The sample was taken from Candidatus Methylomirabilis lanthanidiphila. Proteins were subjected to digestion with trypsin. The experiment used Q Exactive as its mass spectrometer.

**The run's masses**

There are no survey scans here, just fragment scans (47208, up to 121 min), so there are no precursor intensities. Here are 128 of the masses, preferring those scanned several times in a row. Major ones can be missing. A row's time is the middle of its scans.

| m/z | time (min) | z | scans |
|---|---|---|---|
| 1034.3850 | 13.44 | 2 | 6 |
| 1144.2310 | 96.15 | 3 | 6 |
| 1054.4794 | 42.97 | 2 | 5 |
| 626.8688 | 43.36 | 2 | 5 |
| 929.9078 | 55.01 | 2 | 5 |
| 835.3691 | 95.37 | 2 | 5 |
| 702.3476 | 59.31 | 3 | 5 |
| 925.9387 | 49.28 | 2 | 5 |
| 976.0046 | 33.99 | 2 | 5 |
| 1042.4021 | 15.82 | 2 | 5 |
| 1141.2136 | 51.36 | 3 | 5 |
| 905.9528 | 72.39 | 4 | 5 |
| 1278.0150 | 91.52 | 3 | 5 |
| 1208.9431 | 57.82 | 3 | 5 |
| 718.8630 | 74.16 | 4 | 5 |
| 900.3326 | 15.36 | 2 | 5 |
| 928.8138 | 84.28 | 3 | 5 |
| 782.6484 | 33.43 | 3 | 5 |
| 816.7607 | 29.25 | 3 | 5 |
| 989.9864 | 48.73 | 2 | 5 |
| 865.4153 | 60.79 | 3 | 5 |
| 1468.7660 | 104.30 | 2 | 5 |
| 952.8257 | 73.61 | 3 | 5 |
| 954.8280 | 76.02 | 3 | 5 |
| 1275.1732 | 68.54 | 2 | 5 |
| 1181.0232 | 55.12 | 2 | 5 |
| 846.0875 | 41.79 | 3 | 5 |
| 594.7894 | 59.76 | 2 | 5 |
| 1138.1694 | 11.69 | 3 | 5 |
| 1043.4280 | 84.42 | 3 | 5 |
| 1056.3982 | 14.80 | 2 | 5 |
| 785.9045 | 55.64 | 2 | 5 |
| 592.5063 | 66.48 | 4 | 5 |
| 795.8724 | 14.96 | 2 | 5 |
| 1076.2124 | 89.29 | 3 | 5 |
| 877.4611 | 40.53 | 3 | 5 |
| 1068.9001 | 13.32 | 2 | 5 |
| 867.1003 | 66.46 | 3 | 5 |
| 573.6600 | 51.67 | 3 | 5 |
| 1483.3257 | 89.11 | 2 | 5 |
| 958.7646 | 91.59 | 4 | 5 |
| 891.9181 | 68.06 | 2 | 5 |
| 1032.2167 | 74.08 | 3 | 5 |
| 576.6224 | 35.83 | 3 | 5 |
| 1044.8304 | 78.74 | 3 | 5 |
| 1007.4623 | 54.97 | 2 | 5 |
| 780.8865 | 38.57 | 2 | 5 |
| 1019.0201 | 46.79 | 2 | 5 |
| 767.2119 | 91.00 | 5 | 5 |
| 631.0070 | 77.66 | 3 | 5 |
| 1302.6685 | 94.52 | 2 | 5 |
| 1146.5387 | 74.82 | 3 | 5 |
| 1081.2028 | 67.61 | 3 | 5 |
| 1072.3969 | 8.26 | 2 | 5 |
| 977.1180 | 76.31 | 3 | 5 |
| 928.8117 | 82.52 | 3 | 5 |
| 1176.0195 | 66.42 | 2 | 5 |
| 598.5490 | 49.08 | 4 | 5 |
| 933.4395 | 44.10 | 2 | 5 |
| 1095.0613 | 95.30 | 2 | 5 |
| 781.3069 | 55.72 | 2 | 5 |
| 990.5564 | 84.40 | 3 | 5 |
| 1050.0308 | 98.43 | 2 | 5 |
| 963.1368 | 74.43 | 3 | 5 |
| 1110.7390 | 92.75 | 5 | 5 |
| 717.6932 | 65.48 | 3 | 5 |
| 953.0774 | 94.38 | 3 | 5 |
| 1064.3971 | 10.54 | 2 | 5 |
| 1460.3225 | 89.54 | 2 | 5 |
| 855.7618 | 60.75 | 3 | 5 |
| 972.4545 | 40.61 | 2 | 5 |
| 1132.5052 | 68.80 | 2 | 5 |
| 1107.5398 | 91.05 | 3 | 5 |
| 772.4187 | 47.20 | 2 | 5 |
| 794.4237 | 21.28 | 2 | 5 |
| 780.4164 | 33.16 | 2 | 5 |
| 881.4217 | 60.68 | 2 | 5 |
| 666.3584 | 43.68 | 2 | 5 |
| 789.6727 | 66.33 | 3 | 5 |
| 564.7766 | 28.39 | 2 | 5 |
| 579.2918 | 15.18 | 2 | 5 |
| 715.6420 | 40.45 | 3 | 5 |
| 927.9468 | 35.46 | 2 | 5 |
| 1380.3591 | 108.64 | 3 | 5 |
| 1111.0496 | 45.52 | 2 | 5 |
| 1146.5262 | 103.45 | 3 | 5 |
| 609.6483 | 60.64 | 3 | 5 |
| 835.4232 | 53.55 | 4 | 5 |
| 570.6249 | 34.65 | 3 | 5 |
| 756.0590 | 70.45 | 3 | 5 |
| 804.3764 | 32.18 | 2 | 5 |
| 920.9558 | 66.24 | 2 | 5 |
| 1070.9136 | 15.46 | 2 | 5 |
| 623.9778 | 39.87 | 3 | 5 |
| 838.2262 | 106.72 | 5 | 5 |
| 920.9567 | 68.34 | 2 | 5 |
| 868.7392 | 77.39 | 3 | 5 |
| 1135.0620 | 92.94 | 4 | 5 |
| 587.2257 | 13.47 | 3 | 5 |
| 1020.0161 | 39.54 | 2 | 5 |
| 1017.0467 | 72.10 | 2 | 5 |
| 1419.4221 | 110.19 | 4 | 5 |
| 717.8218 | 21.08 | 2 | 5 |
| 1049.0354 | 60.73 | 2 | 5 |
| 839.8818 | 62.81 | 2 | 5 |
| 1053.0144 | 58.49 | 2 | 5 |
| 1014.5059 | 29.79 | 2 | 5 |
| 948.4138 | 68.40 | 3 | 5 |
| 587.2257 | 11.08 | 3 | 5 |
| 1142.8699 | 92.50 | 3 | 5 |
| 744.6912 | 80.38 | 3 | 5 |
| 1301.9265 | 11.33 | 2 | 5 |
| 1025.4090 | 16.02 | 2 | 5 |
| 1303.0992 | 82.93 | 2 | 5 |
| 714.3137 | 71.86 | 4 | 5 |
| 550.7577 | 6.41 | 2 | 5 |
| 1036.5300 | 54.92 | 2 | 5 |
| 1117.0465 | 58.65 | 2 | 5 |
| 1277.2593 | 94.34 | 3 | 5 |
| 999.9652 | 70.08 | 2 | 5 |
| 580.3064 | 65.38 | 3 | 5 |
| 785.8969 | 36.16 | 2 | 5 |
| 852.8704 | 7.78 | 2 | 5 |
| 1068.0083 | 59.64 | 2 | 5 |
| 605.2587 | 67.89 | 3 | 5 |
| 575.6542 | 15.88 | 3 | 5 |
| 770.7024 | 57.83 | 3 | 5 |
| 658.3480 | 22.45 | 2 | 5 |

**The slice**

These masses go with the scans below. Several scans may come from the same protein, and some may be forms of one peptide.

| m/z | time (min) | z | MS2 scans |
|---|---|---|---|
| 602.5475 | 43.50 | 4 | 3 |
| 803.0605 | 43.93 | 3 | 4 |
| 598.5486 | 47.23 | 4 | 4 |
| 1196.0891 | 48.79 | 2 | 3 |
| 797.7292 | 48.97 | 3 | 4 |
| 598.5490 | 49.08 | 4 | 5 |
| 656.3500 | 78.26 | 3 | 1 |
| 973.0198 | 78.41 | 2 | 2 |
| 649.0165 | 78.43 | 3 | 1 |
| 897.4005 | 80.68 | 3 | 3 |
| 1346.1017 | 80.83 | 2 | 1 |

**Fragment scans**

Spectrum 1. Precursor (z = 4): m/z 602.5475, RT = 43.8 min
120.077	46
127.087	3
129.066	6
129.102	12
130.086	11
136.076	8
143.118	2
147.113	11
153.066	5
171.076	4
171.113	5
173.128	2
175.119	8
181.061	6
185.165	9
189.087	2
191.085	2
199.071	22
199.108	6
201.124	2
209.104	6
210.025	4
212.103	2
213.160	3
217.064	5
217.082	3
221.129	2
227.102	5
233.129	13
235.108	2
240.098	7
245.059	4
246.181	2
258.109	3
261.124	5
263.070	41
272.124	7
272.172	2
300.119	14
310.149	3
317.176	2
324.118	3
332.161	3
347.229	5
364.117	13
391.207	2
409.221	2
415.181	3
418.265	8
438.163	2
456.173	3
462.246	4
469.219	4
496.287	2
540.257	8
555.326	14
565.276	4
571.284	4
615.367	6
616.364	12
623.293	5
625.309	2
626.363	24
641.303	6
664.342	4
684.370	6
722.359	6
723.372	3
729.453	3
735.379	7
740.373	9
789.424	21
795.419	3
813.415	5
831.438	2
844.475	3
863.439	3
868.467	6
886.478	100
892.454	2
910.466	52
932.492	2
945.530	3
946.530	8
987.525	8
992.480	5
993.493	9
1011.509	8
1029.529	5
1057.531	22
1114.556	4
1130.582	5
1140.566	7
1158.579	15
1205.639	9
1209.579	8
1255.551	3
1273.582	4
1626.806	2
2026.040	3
Interpreted peaks: y1 = 147.113; y2 = 246.181; y3 = 347.229; y4 = 418.265; y5 = 555.326; y6 = 626.363; y7 = 789.424; y8 = 886.478; y9 = 987.525; y11²⁺ = 625.309; b2 = 263.070; b3 = 364.117; b11 = 1273.582; y1-H2O = 129.102; y1-NH3 = 130.086; y4-NH3²⁺ = 201.124; y8-H2O = 868.467; y18-H2O = 2026.040; b2-CH4SO = 199.071; b2-H2O = 245.059; b3-CH4SO = 300.119; b8-CH4SO = 892.454; b9-CH4SO = 993.493; b11-CH4SO = 1209.579; b11-H2O = 1255.551; int. HAT = 310.149; int. PYA = 332.161; int. HATV = 409.221; int. PTTD = 415.181; int. PYAH = 469.219; int. PELR = 496.287; int. PYAHA = 540.257; int. PYAHAT = 641.303; immonium Y = 136.076
Candidate peptides:
- M[Oxidation]DTPELRPTTDFTPYAHATVK, 99%
Protein: Methane monooxygenase (MELA_02441, A0A564ZMG2)

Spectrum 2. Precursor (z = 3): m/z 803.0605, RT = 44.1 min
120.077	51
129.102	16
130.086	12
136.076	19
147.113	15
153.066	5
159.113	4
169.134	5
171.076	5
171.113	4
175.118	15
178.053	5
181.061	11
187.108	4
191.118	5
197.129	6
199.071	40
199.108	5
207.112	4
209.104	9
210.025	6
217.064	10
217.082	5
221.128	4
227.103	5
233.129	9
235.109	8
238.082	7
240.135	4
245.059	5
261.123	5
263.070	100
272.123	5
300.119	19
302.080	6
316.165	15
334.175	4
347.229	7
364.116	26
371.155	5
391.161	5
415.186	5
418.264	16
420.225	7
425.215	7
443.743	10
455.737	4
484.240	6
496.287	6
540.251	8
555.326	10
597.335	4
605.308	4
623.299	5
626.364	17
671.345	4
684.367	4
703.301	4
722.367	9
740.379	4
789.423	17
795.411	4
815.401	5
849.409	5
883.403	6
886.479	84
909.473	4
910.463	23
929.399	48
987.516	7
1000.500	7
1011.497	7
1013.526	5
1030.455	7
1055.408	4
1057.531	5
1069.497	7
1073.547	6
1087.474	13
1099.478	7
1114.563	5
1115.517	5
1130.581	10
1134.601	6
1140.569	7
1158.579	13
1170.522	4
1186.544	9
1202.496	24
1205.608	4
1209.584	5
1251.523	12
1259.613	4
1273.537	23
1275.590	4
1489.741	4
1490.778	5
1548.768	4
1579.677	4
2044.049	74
Same neutral mass as scan 1, in a different charge state and at about the same time. Shared peaks include scan 1's y1, y3, y4, y5, y6, y7, y8 and y9.
Interpreted peaks: y1 = 147.113; y3 = 347.229; y4 = 418.264; y5 = 555.326; y6 = 626.364; y7 = 789.423; y8 = 886.479; y8²⁺ = 443.743; y9 = 987.516; y10 = 1134.601; y14 = 1548.768; y16²⁺ = 909.473; y18 = 2044.049; y20²⁺ = 1130.581; b2 = 263.070; b3 = 364.116; b6 = 703.301; y1-H2O = 129.102; y1-NH3 = 130.086; y18-H2O²⁺ = 1013.526; b2-CH4SO = 199.071; b2-H2O = 245.059; b3-CH4SO = 300.119; int. PELR = 496.287; immonium Y = 136.076
Candidate peptides:
- M[Oxidation]DTPELRPTTDFTPYAHATVK, 99%
Protein: Methane monooxygenase (MELA_02441, A0A564ZMG2)

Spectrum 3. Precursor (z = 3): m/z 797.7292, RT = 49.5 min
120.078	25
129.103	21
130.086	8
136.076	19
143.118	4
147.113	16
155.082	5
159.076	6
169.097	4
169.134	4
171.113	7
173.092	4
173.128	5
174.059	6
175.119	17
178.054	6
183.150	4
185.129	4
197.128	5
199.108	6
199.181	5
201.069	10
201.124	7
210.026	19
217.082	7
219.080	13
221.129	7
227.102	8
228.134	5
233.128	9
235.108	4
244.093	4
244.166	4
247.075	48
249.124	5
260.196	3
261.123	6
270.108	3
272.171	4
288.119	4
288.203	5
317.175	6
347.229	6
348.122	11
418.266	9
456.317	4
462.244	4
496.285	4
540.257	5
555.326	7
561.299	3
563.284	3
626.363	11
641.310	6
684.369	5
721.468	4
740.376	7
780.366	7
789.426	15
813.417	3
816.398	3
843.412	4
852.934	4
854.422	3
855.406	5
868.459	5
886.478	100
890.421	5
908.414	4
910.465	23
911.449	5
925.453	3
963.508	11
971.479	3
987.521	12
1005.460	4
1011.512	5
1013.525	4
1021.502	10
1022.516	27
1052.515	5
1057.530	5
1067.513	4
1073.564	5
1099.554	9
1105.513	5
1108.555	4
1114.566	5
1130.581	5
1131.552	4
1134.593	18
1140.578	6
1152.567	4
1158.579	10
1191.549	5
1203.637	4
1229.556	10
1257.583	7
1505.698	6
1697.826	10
Relative to scan 2, this peptide measures about 15.99 Da lighter. Recurring here: that scan's y3, y4, y5, y6, y7, y8, y9 and y10. Moved by the same mass: scan 2's b2 to 247.075, b3 to 348.122.
Interpreted peaks: y1 = 147.113; y3 = 347.229; y4 = 418.266; y5 = 555.326; y6 = 626.363; y7 = 789.426; y8 = 886.478; y9 = 987.521; y10 = 1134.593; y15²⁺ = 852.934; b2 = 247.075; b3 = 348.122; b7 = 843.412; b11 = 1257.583; b13 = 1505.698; y1-H2O = 129.103; y1-NH3 = 130.086; y4-NH3²⁺ = 201.124; y8-H2O = 868.459; y18-H2O²⁺ = 1013.525; a2 = 219.080; int. AT-H2O = 155.082; int. TP-CO = 171.113; int. AT = 173.092; int. TP = 199.108; int. DT = 217.082; int. FT-CO = 221.129; int. PE = 227.102; int. PY-CO = 233.128; int. YA = 235.108; int. FT = 249.124; int. PY = 261.123; int. PELR = 496.285; int. PYAHA = 540.257; immonium Y = 136.076
Candidate peptides:
- MDTPELRPTTDFTPYAHATVK, 99%
Protein: Methane monooxygenase (MELA_02441, A0A564ZMG2)

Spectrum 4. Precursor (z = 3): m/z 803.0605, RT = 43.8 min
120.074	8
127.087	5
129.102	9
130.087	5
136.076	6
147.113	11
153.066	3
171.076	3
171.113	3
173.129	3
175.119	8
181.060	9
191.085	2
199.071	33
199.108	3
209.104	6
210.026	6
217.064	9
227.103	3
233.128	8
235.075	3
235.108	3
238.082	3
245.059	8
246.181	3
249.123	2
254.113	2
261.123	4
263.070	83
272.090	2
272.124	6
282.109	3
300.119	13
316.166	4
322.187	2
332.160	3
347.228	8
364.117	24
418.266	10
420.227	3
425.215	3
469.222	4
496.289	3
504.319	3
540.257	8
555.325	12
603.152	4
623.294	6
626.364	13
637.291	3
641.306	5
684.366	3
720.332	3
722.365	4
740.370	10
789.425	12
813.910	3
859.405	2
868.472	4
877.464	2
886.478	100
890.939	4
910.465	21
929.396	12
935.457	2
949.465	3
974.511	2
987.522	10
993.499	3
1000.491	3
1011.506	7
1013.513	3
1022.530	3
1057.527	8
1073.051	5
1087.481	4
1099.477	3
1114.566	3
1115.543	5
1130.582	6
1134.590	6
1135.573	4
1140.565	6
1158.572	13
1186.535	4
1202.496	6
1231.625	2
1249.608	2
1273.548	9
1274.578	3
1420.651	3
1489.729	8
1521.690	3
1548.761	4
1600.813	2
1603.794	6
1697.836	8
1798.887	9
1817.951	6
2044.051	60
The same precursor as scan 2 and at about the same time. Recurring here: that scan's y5, y6, y7, y8, y9, y10, y14 and y18.
Interpreted peaks: y1 = 147.113; y2 = 246.181; y3 = 347.228; y4 = 418.266; y5 = 555.325; y6 = 626.364; y7 = 789.425; y8 = 886.478; y9 = 987.522; y10 = 1134.590; y14 = 1548.761; y16 = 1817.951; y18 = 2044.051; y18²⁺ = 1022.530; y19²⁺ = 1073.051; b2 = 263.070; b3 = 364.117; b7 = 859.405; b11²⁺ = 637.291; b12 = 1420.651; b13 = 1521.690; y1-H2O = 129.102; y1-NH3 = 130.087; y8-H2O = 868.472; b2-CH4SO = 199.071; b2-H2O = 245.059; b3-CH4SO = 300.119; b9-CH4SO = 993.499; a2 = 235.075; int. TP-CO = 171.113; int. TP = 199.108; int. AH = 209.104; int. PE = 227.103; int. PY-CO = 233.128; int. YA = 235.108; int. FT = 249.123; int. PY = 261.123; int. PYA = 332.160; int. PYAH = 469.222; int. PELR = 496.289; int. PYAHA = 540.257; int. PYAHAT = 641.306; immonium Y = 136.076
Candidate peptides:
- M[Oxidation]DTPELRPTTDFTPYAHATVK, 99%
Protein: Methane monooxygenase (MELA_02441, A0A564ZMG2)

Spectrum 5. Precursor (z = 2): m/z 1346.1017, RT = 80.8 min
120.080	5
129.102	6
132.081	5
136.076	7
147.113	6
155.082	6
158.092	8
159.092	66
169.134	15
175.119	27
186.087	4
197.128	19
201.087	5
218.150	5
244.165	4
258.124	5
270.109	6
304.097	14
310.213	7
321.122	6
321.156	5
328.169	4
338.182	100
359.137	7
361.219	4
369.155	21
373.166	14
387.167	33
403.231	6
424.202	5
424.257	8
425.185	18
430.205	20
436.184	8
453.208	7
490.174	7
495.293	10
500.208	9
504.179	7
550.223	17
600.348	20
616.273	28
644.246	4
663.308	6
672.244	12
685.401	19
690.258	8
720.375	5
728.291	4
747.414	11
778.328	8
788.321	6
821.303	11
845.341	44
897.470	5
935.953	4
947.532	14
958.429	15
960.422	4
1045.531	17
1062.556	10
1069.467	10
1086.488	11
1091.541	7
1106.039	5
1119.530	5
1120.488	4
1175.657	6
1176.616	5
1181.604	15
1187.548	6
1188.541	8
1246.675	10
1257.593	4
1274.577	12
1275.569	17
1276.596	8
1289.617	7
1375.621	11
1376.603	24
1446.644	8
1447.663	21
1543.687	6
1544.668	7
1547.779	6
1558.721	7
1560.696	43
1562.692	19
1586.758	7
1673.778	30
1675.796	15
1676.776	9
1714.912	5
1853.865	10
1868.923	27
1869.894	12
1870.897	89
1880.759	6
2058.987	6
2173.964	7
Interpreted peaks: y1 = 175.119; y2 = 338.182; y3 = 453.208; y4 = 616.273; y6 = 788.321; y7 = 845.341; y8 = 958.429; y9 = 1086.488; y10 = 1187.548; y11 = 1274.577; y12 = 1375.621; y13 = 1446.644; y14 = 1560.696; y15 = 1673.778; y17 = 1869.894; b2 = 201.087; b3 = 387.167; b6 = 690.258; b7 = 821.303; y1-NH3 = 158.092; y2-NH3 = 321.156; y3-NH3 = 436.184; y9-NH3 = 1069.467; b3-H2O = 369.155; b6-H2O = 672.244; int. PV-CO = 169.134; int. NA = 186.087; int. PV = 197.128; int. AW = 258.124; int. MN[Deamidated]G = 304.097; int. PVI = 310.213; int. MPV = 328.169; int. PVIN = 424.257; int. WMN[Deamidated]G = 490.174; int. PVINA = 495.293; immonium Y = 136.076; immonium W = 159.092; y10+i = 1188.541; y11+i = 1275.569; y17+i = 1870.897
Candidate peptides:
- EAWMN[Deamidated]GMPVINATSTQLGGDYDYR as its M+1 isotope, 90%
Protein: Methane monooxygenase (MELA_02441, A0A564ZMG2)

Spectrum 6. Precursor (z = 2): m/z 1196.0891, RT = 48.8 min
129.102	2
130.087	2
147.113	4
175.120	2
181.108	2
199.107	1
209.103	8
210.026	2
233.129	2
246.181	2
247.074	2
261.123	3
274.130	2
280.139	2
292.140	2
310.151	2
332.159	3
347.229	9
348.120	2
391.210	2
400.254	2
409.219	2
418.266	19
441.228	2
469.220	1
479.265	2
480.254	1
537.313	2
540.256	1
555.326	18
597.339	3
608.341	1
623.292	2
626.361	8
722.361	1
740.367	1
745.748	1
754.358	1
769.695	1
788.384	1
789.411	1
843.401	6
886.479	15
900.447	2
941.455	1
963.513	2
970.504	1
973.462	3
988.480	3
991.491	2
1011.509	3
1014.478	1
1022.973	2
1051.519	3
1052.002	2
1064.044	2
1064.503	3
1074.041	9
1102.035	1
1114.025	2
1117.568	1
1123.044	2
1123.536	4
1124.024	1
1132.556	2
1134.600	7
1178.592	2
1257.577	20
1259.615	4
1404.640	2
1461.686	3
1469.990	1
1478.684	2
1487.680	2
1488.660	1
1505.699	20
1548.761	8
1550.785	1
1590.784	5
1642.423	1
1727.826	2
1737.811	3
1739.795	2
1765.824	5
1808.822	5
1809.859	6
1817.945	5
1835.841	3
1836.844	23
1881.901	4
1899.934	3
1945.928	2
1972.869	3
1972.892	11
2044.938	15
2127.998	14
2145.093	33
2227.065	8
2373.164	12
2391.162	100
Same neutral mass as scan 3, in a different charge state. Shared peaks include scan 3's b13, y1, y3, y4, y5, y6, y8 and y10.
Interpreted peaks: y1 = 147.113; y2 = 246.181; y3 = 347.229; y4 = 418.266; y5 = 555.326; y6 = 626.361; y8 = 886.479; y10 = 1134.600; y14 = 1548.761; y16 = 1817.945; y19 = 2145.093; b2 = 247.074; b3 = 348.120; b7 = 843.401; b11 = 1257.577; b12 = 1404.640; b13 = 1505.699; b15 = 1765.824; b16 = 1836.844; b18 = 2044.938; b18²⁺ = 1022.973; y1-H2O = 129.102; y1-NH3 = 130.087; y4-H2O = 400.254; y5-H2O = 537.313; y9-NH3 = 970.504; y10-NH3 = 1117.568; y19-H2O²⁺ = 1064.044; b13-H2O = 1487.680; b13-NH3 = 1488.660; b20-H2O = 2227.065; b20-H2O²⁺ = 1114.025; a15 = 1737.811; parent = 2391.162; int. AH-CO = 181.108; int. TP = 199.107; int. AH = 209.103; int. PY-CO = 233.129; int. PY = 261.123; int. AHA = 280.139; int. HAT-H2O = 292.140; int. HAT = 310.151; int. PYA = 332.159; int. HATV = 409.219; int. PYAH = 469.220; int. PYAHA = 540.256
Candidate peptides:
- MDTPELRPTTDFTPYAHATVK, 99%
Protein: Methane monooxygenase (MELA_02441, A0A564ZMG2)

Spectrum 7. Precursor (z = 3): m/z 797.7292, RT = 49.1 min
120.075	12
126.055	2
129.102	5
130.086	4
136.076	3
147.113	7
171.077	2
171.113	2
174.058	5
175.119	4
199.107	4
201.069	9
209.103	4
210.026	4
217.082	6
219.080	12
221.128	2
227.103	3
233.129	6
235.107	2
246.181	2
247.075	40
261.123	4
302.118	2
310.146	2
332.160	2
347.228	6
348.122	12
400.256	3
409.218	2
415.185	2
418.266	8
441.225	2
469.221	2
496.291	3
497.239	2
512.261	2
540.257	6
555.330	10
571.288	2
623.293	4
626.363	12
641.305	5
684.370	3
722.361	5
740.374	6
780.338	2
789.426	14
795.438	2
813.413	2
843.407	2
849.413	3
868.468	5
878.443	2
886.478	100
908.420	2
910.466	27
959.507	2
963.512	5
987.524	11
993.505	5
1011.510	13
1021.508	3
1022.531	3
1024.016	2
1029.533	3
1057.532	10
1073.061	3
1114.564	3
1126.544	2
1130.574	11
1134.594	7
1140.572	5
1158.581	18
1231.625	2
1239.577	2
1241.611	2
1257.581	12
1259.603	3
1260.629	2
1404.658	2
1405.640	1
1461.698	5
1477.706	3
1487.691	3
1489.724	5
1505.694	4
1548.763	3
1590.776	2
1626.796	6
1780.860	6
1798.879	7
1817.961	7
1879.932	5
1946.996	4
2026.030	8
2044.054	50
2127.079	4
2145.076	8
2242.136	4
The same precursor as scan 3 and at about the same time. Shared peaks include that scan's y3, y4, y5, y6, y7, y8, y9 and y10.
Interpreted peaks: y1 = 147.113; y2 = 246.181; y3 = 347.228; y4 = 418.266; y5 = 555.330; y6 = 626.363; y7 = 789.426; y8 = 886.478; y9 = 987.524; y10 = 1134.594; y14 = 1548.763; y16 = 1817.961; y17 = 1946.996; y18 = 2044.054; y18²⁺ = 1022.531; y19 = 2145.076; y19²⁺ = 1073.061; y20²⁺ = 1130.574; b2 = 247.075; b3 = 348.122; b7 = 843.407; b11 = 1257.581; b12 = 1404.658; b13 = 1505.694; y1-H2O = 129.102; y1-NH3 = 130.086; y4-H2O = 400.256; y8-H2O = 868.468; y11-H2O = 1231.625; y18-H2O = 2026.030; y19-H2O = 2127.079; y20-H2O = 2242.136; b11-H2O = 1239.577; b13-H2O = 1487.691; a2 = 219.080; a13 = 1477.706; int. TP-CO = 171.113; int. TP = 199.107; int. AH = 209.103; int. DT = 217.082; int. PE = 227.103; int. PY-CO = 233.129; int. YA = 235.107; int. PY = 261.123; int. PYA = 332.160; int. HATV = 409.218; int. PTTD = 415.185; int. PYAH = 469.221; int. PELR = 496.291; int. PYAHA = 540.257; int. PYAHAT = 641.305; immonium Y = 136.076
Candidate peptides:
- MDTPELRPTTDFTPYAHATVK, 99%
Protein: Methane monooxygenase (MELA_02441, A0A564ZMG2)

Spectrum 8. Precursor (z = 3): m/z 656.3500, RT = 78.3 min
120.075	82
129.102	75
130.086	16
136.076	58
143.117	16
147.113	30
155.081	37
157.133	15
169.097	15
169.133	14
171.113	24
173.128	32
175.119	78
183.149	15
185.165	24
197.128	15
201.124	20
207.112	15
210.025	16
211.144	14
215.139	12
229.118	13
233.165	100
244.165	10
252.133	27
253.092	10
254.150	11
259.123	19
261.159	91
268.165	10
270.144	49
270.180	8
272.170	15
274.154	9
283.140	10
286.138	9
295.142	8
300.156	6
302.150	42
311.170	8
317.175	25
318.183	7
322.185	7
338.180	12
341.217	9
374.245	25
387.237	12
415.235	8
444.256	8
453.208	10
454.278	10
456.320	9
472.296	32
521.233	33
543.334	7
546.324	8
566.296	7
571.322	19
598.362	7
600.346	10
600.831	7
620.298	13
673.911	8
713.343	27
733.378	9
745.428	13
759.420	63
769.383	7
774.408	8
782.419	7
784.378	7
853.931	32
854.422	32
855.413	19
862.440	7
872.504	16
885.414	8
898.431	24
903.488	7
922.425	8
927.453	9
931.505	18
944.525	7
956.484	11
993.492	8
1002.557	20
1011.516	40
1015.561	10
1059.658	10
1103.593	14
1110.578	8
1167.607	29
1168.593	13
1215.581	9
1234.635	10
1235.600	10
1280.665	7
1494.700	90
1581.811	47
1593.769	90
Interpreted peaks: y1 = 175.119; y5 = 521.233; y6 = 620.298; y7 = 733.378; y8 = 862.440; y14 = 1494.700; y15 = 1593.769; y16²⁺ = 853.931; y17²⁺ = 927.453; b2 = 261.159; b3 = 374.245; b11 = 1234.635; a2 = 233.165; int. LVG = 270.180
Candidate peptides:
- IFLVGVVPEEELVSSGDR + a sodium ion in place of a proton (+21.982 Da) (site open), 90%
Protein: Methane monooxygenase (MELA_02441, A0A564ZMG2)

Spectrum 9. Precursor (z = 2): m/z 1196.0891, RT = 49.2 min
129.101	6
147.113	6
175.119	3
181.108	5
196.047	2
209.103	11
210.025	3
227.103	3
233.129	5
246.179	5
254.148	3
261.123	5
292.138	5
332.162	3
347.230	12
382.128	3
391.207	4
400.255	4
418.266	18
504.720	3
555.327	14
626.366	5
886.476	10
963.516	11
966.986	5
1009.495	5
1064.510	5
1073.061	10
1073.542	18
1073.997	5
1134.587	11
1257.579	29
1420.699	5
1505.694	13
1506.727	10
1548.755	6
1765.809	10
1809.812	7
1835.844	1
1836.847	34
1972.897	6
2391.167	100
The same precursor as scan 6 and at about the same time. The peaks in common include scan 6's y2, y3, y4, y5, y6, y8, y10 and y14.
Interpreted peaks: y1 = 147.113; y2 = 246.179; y3 = 347.230; y4 = 418.266; y5 = 555.327; y6 = 626.366; y8 = 886.476; y10 = 1134.587; y14 = 1548.755; y19²⁺ = 1073.061; b11 = 1257.579; b13 = 1505.694; b15 = 1765.809; b16 = 1836.847; y1-H2O = 129.101; y4-H2O = 400.255; b19-H2O²⁺ = 1064.510; parent = 2391.167; int. AH-CO = 181.108; int. AH = 209.103; int. PE = 227.103; int. PY-CO = 233.129; int. PY = 261.123; int. PYA = 332.162
Candidate peptides:
- MDTPELRPTTDFTPYAHATVK, 99%
Protein: Methane monooxygenase (MELA_02441, A0A564ZMG2)

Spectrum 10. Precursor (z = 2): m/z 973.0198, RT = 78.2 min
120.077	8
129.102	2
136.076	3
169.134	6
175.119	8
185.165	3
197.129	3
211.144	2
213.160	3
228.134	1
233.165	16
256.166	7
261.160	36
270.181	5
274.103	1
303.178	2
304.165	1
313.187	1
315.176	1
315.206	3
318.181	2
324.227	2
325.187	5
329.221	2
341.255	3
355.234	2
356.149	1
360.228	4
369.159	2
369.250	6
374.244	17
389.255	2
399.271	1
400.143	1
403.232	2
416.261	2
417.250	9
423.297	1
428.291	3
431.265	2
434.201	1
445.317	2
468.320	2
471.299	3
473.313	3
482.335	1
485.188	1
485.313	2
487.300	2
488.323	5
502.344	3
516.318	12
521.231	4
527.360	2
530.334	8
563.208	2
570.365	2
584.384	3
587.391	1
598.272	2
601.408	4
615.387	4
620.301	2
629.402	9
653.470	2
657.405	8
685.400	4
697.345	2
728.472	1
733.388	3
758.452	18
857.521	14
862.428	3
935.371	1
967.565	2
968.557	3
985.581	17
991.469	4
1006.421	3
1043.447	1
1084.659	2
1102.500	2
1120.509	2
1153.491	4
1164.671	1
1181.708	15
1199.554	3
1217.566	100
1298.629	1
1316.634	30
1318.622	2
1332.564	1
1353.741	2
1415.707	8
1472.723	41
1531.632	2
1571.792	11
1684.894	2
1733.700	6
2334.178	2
Relative to scan 8, this peptide measures about 22.00 Da lighter. The peaks in common include scan 8's b2, b3, y1, y5, y6, y7 and y8. Moved by the same mass: that scan's y14 to 1472.723, y15 to 1571.792.
Interpreted peaks: y1 = 175.119; y4 = 434.201; y5 = 521.231; y6 = 620.301; y7 = 733.388; y8 = 862.428; y9 = 991.469; y10 = 1120.509; y11 = 1217.566; y12 = 1316.634; y13 = 1415.707; y14 = 1472.723; y15 = 1571.792; b2 = 261.160; b3 = 374.244; b4 = 473.313; b5 = 530.334; b6 = 629.402; b7 = 728.472; y10-H2O = 1102.500; y11-H2O = 1199.554; y12-H2O = 1298.629; a2 = 233.165; a4 = 445.317; a6 = 601.408; int. VP-CO = 169.134; int. LV-CO = 185.165; int. VP = 197.129; int. LV = 213.160; int. VGV = 256.166; int. LVG = 270.181; int. VGVV = 355.234; int. FLV = 360.228; int. LVGV = 369.250; int. FLVG = 417.250; int. PEEE = 485.188; int. PEEEL = 598.272; int. PEEELV = 697.345
Candidate peptides:
- IFLVGVVPEEELVSSGDR, 99%
Protein: Methane monooxygenase (MELA_02441, A0A564ZMG2)

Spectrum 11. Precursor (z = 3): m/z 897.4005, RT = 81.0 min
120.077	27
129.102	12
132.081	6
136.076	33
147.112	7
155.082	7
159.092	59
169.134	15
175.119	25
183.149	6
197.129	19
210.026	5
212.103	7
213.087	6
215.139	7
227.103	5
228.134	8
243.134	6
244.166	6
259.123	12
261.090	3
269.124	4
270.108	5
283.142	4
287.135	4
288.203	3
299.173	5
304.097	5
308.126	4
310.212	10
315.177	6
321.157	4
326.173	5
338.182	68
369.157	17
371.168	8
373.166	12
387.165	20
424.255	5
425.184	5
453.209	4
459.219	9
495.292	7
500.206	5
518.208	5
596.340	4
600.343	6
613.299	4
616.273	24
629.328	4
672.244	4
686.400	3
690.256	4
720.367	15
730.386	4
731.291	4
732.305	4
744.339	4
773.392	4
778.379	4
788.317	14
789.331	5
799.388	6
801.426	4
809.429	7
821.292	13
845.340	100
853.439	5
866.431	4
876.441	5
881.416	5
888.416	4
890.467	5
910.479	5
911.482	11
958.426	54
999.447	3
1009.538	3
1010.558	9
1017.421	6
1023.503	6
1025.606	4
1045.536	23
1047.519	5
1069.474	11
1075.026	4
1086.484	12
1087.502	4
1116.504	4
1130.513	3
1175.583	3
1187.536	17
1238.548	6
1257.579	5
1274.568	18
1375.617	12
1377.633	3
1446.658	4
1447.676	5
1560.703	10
Interpreted peaks: y1 = 175.119; y2 = 338.182; y3 = 453.209; y4 = 616.273; y5 = 731.291; y6 = 788.317; y7 = 845.340; y8 = 958.426; y9 = 1086.484; y10 = 1187.536; y11 = 1274.568; y12 = 1375.617; y13 = 1446.658; y14 = 1560.703; b3 = 387.165; b4 = 518.208; b6 = 690.256; b7 = 821.292; b9 = 1017.421; b10 = 1130.513; y2-NH3 = 321.157; y9-NH3 = 1069.474; b3-H2O = 369.157; b6-H2O = 672.244; int. PV-CO = 169.134; int. PV = 197.129; int. IN = 228.134; int. NAT-H2O = 269.124; int. NAT = 287.135; int. INA = 299.173; int. MN[Deamidated]G = 304.097; int. PVI = 310.212; int. PVIN = 424.255; int. PVINA = 495.292; int. PVINAT = 596.340; immonium Y = 136.076; immonium W = 159.092
Candidate peptides:
- EAWMN[Deamidated]GMPVINATSTQLGGDYDYR, 98%
Protein: Methane monooxygenase (MELA_02441, A0A564ZMG2)

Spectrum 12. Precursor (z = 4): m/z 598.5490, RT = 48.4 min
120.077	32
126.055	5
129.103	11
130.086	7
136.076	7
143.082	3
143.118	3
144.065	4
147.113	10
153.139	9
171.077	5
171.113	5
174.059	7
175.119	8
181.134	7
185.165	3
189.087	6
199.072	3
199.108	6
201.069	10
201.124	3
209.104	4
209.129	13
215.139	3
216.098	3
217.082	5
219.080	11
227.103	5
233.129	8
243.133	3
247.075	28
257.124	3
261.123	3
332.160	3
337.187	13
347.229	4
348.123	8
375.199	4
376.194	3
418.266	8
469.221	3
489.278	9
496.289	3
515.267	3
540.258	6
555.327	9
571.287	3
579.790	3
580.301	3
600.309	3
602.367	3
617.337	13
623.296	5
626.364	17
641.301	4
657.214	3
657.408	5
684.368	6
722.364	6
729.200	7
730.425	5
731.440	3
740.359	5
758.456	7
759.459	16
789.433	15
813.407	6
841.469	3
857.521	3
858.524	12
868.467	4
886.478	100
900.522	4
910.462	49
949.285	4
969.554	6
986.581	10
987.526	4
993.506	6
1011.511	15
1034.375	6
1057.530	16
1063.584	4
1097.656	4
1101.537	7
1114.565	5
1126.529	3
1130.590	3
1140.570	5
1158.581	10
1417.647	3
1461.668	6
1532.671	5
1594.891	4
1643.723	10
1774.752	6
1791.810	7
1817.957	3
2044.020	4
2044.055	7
Same neutral mass as scan 3, at another charge. Recurring here: that scan's y1, y3, y4, y5, y6, y7, y8 and y9.
Interpreted peaks: y1 = 147.113; y3 = 347.229; y4 = 418.266; y5 = 555.327; y6 = 626.364; y7 = 789.433; y8 = 886.478; y9 = 987.526; y16 = 1817.957; y18 = 2044.055; b2 = 247.075; b3 = 348.123; y1-H2O = 129.103; y1-NH3 = 130.086; y4-NH3²⁺ = 201.124; y8-H2O = 868.467; a2 = 219.080; int. PYA = 332.160; int. PYAH = 469.221; int. PELR = 496.289; int. PYAHA = 540.258; int. PYAHAT = 641.301; immonium Y = 136.076
Candidate peptides:
- MDTPELRPTTDFTPYAHATVK, 99%
Protein: Methane monooxygenase (MELA_02441, A0A564ZMG2)

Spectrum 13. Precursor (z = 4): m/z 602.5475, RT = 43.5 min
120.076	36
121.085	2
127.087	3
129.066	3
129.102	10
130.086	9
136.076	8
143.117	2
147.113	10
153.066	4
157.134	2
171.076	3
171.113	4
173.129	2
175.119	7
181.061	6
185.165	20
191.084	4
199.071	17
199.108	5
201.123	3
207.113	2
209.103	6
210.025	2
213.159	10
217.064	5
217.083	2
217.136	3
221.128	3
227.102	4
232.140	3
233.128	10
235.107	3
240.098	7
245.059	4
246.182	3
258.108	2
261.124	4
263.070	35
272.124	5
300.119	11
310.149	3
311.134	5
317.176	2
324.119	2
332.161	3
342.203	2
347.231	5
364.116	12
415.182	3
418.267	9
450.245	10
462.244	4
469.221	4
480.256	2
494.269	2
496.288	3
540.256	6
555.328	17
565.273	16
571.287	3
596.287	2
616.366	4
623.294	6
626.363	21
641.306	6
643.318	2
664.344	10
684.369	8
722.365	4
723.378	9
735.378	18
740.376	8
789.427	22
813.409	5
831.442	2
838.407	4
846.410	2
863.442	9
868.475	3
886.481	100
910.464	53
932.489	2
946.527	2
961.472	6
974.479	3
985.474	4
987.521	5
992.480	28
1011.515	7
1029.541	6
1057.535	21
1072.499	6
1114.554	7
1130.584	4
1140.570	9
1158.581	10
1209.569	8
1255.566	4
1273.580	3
Same precursor as scan 1 and at about the same time. Recurring here: that scan's y2, y3, y4, y5, y6, y7, y8 and y9.
Interpreted peaks: y1 = 147.113; y2 = 246.182; y3 = 347.231; y4 = 418.267; y5 = 555.328; y6 = 626.363; y7 = 789.427; y8 = 886.481; y9 = 987.521; y9²⁺ = 494.269; y20²⁺ = 1130.584; b2 = 263.070; b3 = 364.116; b11 = 1273.580; y1-H2O = 129.102; y1-NH3 = 130.086; y4-NH3²⁺ = 201.123; y8-H2O = 868.475; b2-CH4SO = 199.071; b2-H2O = 245.059; b3-CH4SO = 300.119; b11-CH4SO = 1209.569; b11-H2O = 1255.566; b19-H2O²⁺ = 1072.499; int. PYA = 332.161; int. PTTD = 415.182; int. PYAH = 469.221; int. PELR = 496.288; int. PYAHA = 540.256; int. PYAHAT = 641.306; immonium Y = 136.076
Candidate peptides:
- M[Oxidation]DTPELRPTTDFTPYAHATVK, 99%
Protein: Methane monooxygenase (MELA_02441, A0A564ZMG2)

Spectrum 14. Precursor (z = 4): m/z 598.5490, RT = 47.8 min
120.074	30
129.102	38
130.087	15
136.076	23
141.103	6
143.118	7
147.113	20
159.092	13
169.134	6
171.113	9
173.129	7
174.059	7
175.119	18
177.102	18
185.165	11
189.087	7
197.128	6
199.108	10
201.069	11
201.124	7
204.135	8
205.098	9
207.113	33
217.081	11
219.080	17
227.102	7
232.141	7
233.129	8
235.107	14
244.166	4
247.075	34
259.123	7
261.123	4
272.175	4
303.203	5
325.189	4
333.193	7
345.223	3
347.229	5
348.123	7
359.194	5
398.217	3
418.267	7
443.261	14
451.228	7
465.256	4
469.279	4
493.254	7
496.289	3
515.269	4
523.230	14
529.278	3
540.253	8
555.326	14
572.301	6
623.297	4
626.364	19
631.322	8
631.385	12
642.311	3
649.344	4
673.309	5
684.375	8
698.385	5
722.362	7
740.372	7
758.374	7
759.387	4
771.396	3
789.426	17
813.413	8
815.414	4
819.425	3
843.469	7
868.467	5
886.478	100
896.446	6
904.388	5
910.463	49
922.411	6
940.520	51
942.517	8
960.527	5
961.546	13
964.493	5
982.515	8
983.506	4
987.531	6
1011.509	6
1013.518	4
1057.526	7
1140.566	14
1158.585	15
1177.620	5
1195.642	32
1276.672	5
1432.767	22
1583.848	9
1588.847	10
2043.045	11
Same precursor as scan 12. The peaks in common include that scan's y1, y3, y4, y5, y6, y7, y8 and y9.
Interpreted peaks: y1 = 147.113; y3 = 347.229; y4 = 418.267; y5 = 555.326; y6 = 626.364; y7 = 789.426; y8 = 886.478; y9 = 987.531; b2 = 247.075; b3 = 348.123; y1-H2O = 129.102; y1-NH3 = 130.087; y4-NH3²⁺ = 201.124; y8-H2O = 868.467; y18-H2O²⁺ = 1013.518; a2 = 219.080; int. PELR = 496.289; int. PYAHA = 540.253; immonium Y = 136.076
Candidate peptides:
- MDTPELRPTTDFTPYAHATVK, 99%
Protein: Methane monooxygenase (MELA_02441, A0A564ZMG2)

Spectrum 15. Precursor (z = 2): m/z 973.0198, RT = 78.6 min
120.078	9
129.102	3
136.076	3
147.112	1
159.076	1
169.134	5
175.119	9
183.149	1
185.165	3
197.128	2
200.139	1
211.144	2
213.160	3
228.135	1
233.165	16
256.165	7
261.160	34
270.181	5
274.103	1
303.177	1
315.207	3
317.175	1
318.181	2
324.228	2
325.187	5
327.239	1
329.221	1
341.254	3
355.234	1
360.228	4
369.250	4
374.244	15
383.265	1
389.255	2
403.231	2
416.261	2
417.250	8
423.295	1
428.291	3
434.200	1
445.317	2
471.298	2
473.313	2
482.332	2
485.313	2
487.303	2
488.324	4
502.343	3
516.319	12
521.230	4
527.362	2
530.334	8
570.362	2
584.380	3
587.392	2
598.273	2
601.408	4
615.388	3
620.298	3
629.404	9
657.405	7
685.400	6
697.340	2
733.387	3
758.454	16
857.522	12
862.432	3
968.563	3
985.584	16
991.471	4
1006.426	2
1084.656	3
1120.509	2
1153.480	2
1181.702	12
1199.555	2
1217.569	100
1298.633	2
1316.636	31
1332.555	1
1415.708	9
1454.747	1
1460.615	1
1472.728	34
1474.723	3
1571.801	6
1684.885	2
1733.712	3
The same precursor as scan 10 and at about the same time. Shared peaks include scan 10's y8, y9, y10, y11, y12, y13, y14 and y15.
Interpreted peaks: y1 = 175.119; y4 = 434.200; y5 = 521.230; y6 = 620.298; y7 = 733.387; y8 = 862.432; y9 = 991.471; y10 = 1120.509; y11 = 1217.569; y12 = 1316.636; y13 = 1415.708; y14 = 1472.728; y15 = 1571.801; y16 = 1684.885; b2 = 261.160; b3 = 374.244; b4 = 473.313; b5 = 530.334; b6 = 629.404; y11-H2O = 1199.555; y12-H2O = 1298.633; a2 = 233.165; a4 = 445.317; a5 = 502.343; a6 = 601.408; int. VP-CO = 169.134; int. LV-CO = 185.165; int. VP = 197.128; int. LV = 213.160; int. VGV = 256.165; int. LVG = 270.181; int. VGVV = 355.234; int. FLV = 360.228; int. LVGV = 369.250; int. FLVG = 417.250; int. PEEEL = 598.273; int. PEEELV = 697.340; immonium F = 120.078
Candidate peptides:
- IFLVGVVPEEELVSSGDR, 99%
Protein: Methane monooxygenase (MELA_02441, A0A564ZMG2)

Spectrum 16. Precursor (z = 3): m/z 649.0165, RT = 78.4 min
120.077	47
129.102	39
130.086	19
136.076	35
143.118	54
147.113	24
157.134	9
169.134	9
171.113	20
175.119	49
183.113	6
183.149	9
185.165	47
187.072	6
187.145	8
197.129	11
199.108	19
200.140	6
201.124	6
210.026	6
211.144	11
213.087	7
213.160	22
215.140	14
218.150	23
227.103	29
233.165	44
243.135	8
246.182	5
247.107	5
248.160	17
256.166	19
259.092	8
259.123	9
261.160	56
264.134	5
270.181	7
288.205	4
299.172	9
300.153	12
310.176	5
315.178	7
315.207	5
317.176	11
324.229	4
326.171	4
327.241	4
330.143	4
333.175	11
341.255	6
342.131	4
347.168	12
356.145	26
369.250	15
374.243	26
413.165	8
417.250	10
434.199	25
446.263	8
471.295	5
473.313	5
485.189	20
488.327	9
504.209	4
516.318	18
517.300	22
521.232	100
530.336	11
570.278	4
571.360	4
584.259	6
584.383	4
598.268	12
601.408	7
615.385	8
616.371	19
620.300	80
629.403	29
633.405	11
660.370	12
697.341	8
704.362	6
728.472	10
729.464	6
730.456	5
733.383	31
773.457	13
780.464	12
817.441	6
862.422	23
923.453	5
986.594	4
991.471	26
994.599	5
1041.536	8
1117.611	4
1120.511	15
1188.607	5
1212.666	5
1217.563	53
Same neutral mass as scan 10, in a different charge state and at about the same time. Recurring here: scan 10's y4, y5, y6, y7, y8, y9, y10 and y11.
Interpreted peaks: y1 = 175.119; y3 = 347.168; y4 = 434.199; y5 = 521.232; y6 = 620.300; y7 = 733.383; y8 = 862.422; y9 = 991.471; y10 = 1120.511; y11 = 1217.563; b2 = 261.160; b3 = 374.243; b4 = 473.313; b5 = 530.336; b6 = 629.403; b7 = 728.472; y3-NH3 = 330.143; y5-NH3 = 504.209; a2 = 233.165; a6 = 601.408; int. VGV = 256.166; int. LVG = 270.181; int. VPE = 326.171; int. PEE = 356.145; int. LVGV = 369.250; int. FLVG = 417.250; int. PEEE = 485.189; int. PEEEL = 598.268; int. PEEELV = 697.341
Candidate peptides:
- IFLVGVVPEEELVSSGDR, 99%
Protein: Methane monooxygenase (MELA_02441, A0A564ZMG2)

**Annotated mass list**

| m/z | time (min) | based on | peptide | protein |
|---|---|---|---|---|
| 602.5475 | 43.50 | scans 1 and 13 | M[Oxidation]DTPELRPTTDFTPYAHATVK | Methane monooxygenase (A0A564ZMG2) |
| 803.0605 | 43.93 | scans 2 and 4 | M[Oxidation]DTPELRPTTDFTPYAHATVK | Methane monooxygenase (A0A564ZMG2) |
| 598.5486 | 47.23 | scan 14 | MDTPELRPTTDFTPYAHATVK | Methane monooxygenase (A0A564ZMG2) |
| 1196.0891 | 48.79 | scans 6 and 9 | MDTPELRPTTDFTPYAHATVK | Methane monooxygenase (A0A564ZMG2) |
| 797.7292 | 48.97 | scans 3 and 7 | MDTPELRPTTDFTPYAHATVK | Methane monooxygenase (A0A564ZMG2) |
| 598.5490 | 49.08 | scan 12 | MDTPELRPTTDFTPYAHATVK | Methane monooxygenase (A0A564ZMG2) |
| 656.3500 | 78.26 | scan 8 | IFLVGVVPEEELVSSGDR with a sodium ion in place of a proton (+21.982 Da) (unlocalised) | Methane monooxygenase (A0A564ZMG2) |
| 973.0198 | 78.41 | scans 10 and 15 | IFLVGVVPEEELVSSGDR | Methane monooxygenase (A0A564ZMG2) |
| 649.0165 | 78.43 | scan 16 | IFLVGVVPEEELVSSGDR | Methane monooxygenase (A0A564ZMG2) |
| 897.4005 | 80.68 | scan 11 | EAWMN[Deamidated]GMPVINATSTQLGGDYDYR | Methane monooxygenase (A0A564ZMG2) |
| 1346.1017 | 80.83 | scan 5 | EAWMN[Deamidated]GMPVINATSTQLGGDYDYR as its M+1 isotope | Methane monooxygenase (A0A564ZMG2) |

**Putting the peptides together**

- Scans 1, 2, 3, 4, 5, 6, 7, 8, 9, 10, 11, 12, 13, 14, 15 and 16: 3 peptides of Methane monooxygenase (MELA_02441, A0A564ZMG2). These scans cover residues 96-119, 209-226 and 262-282 of its 423 residues.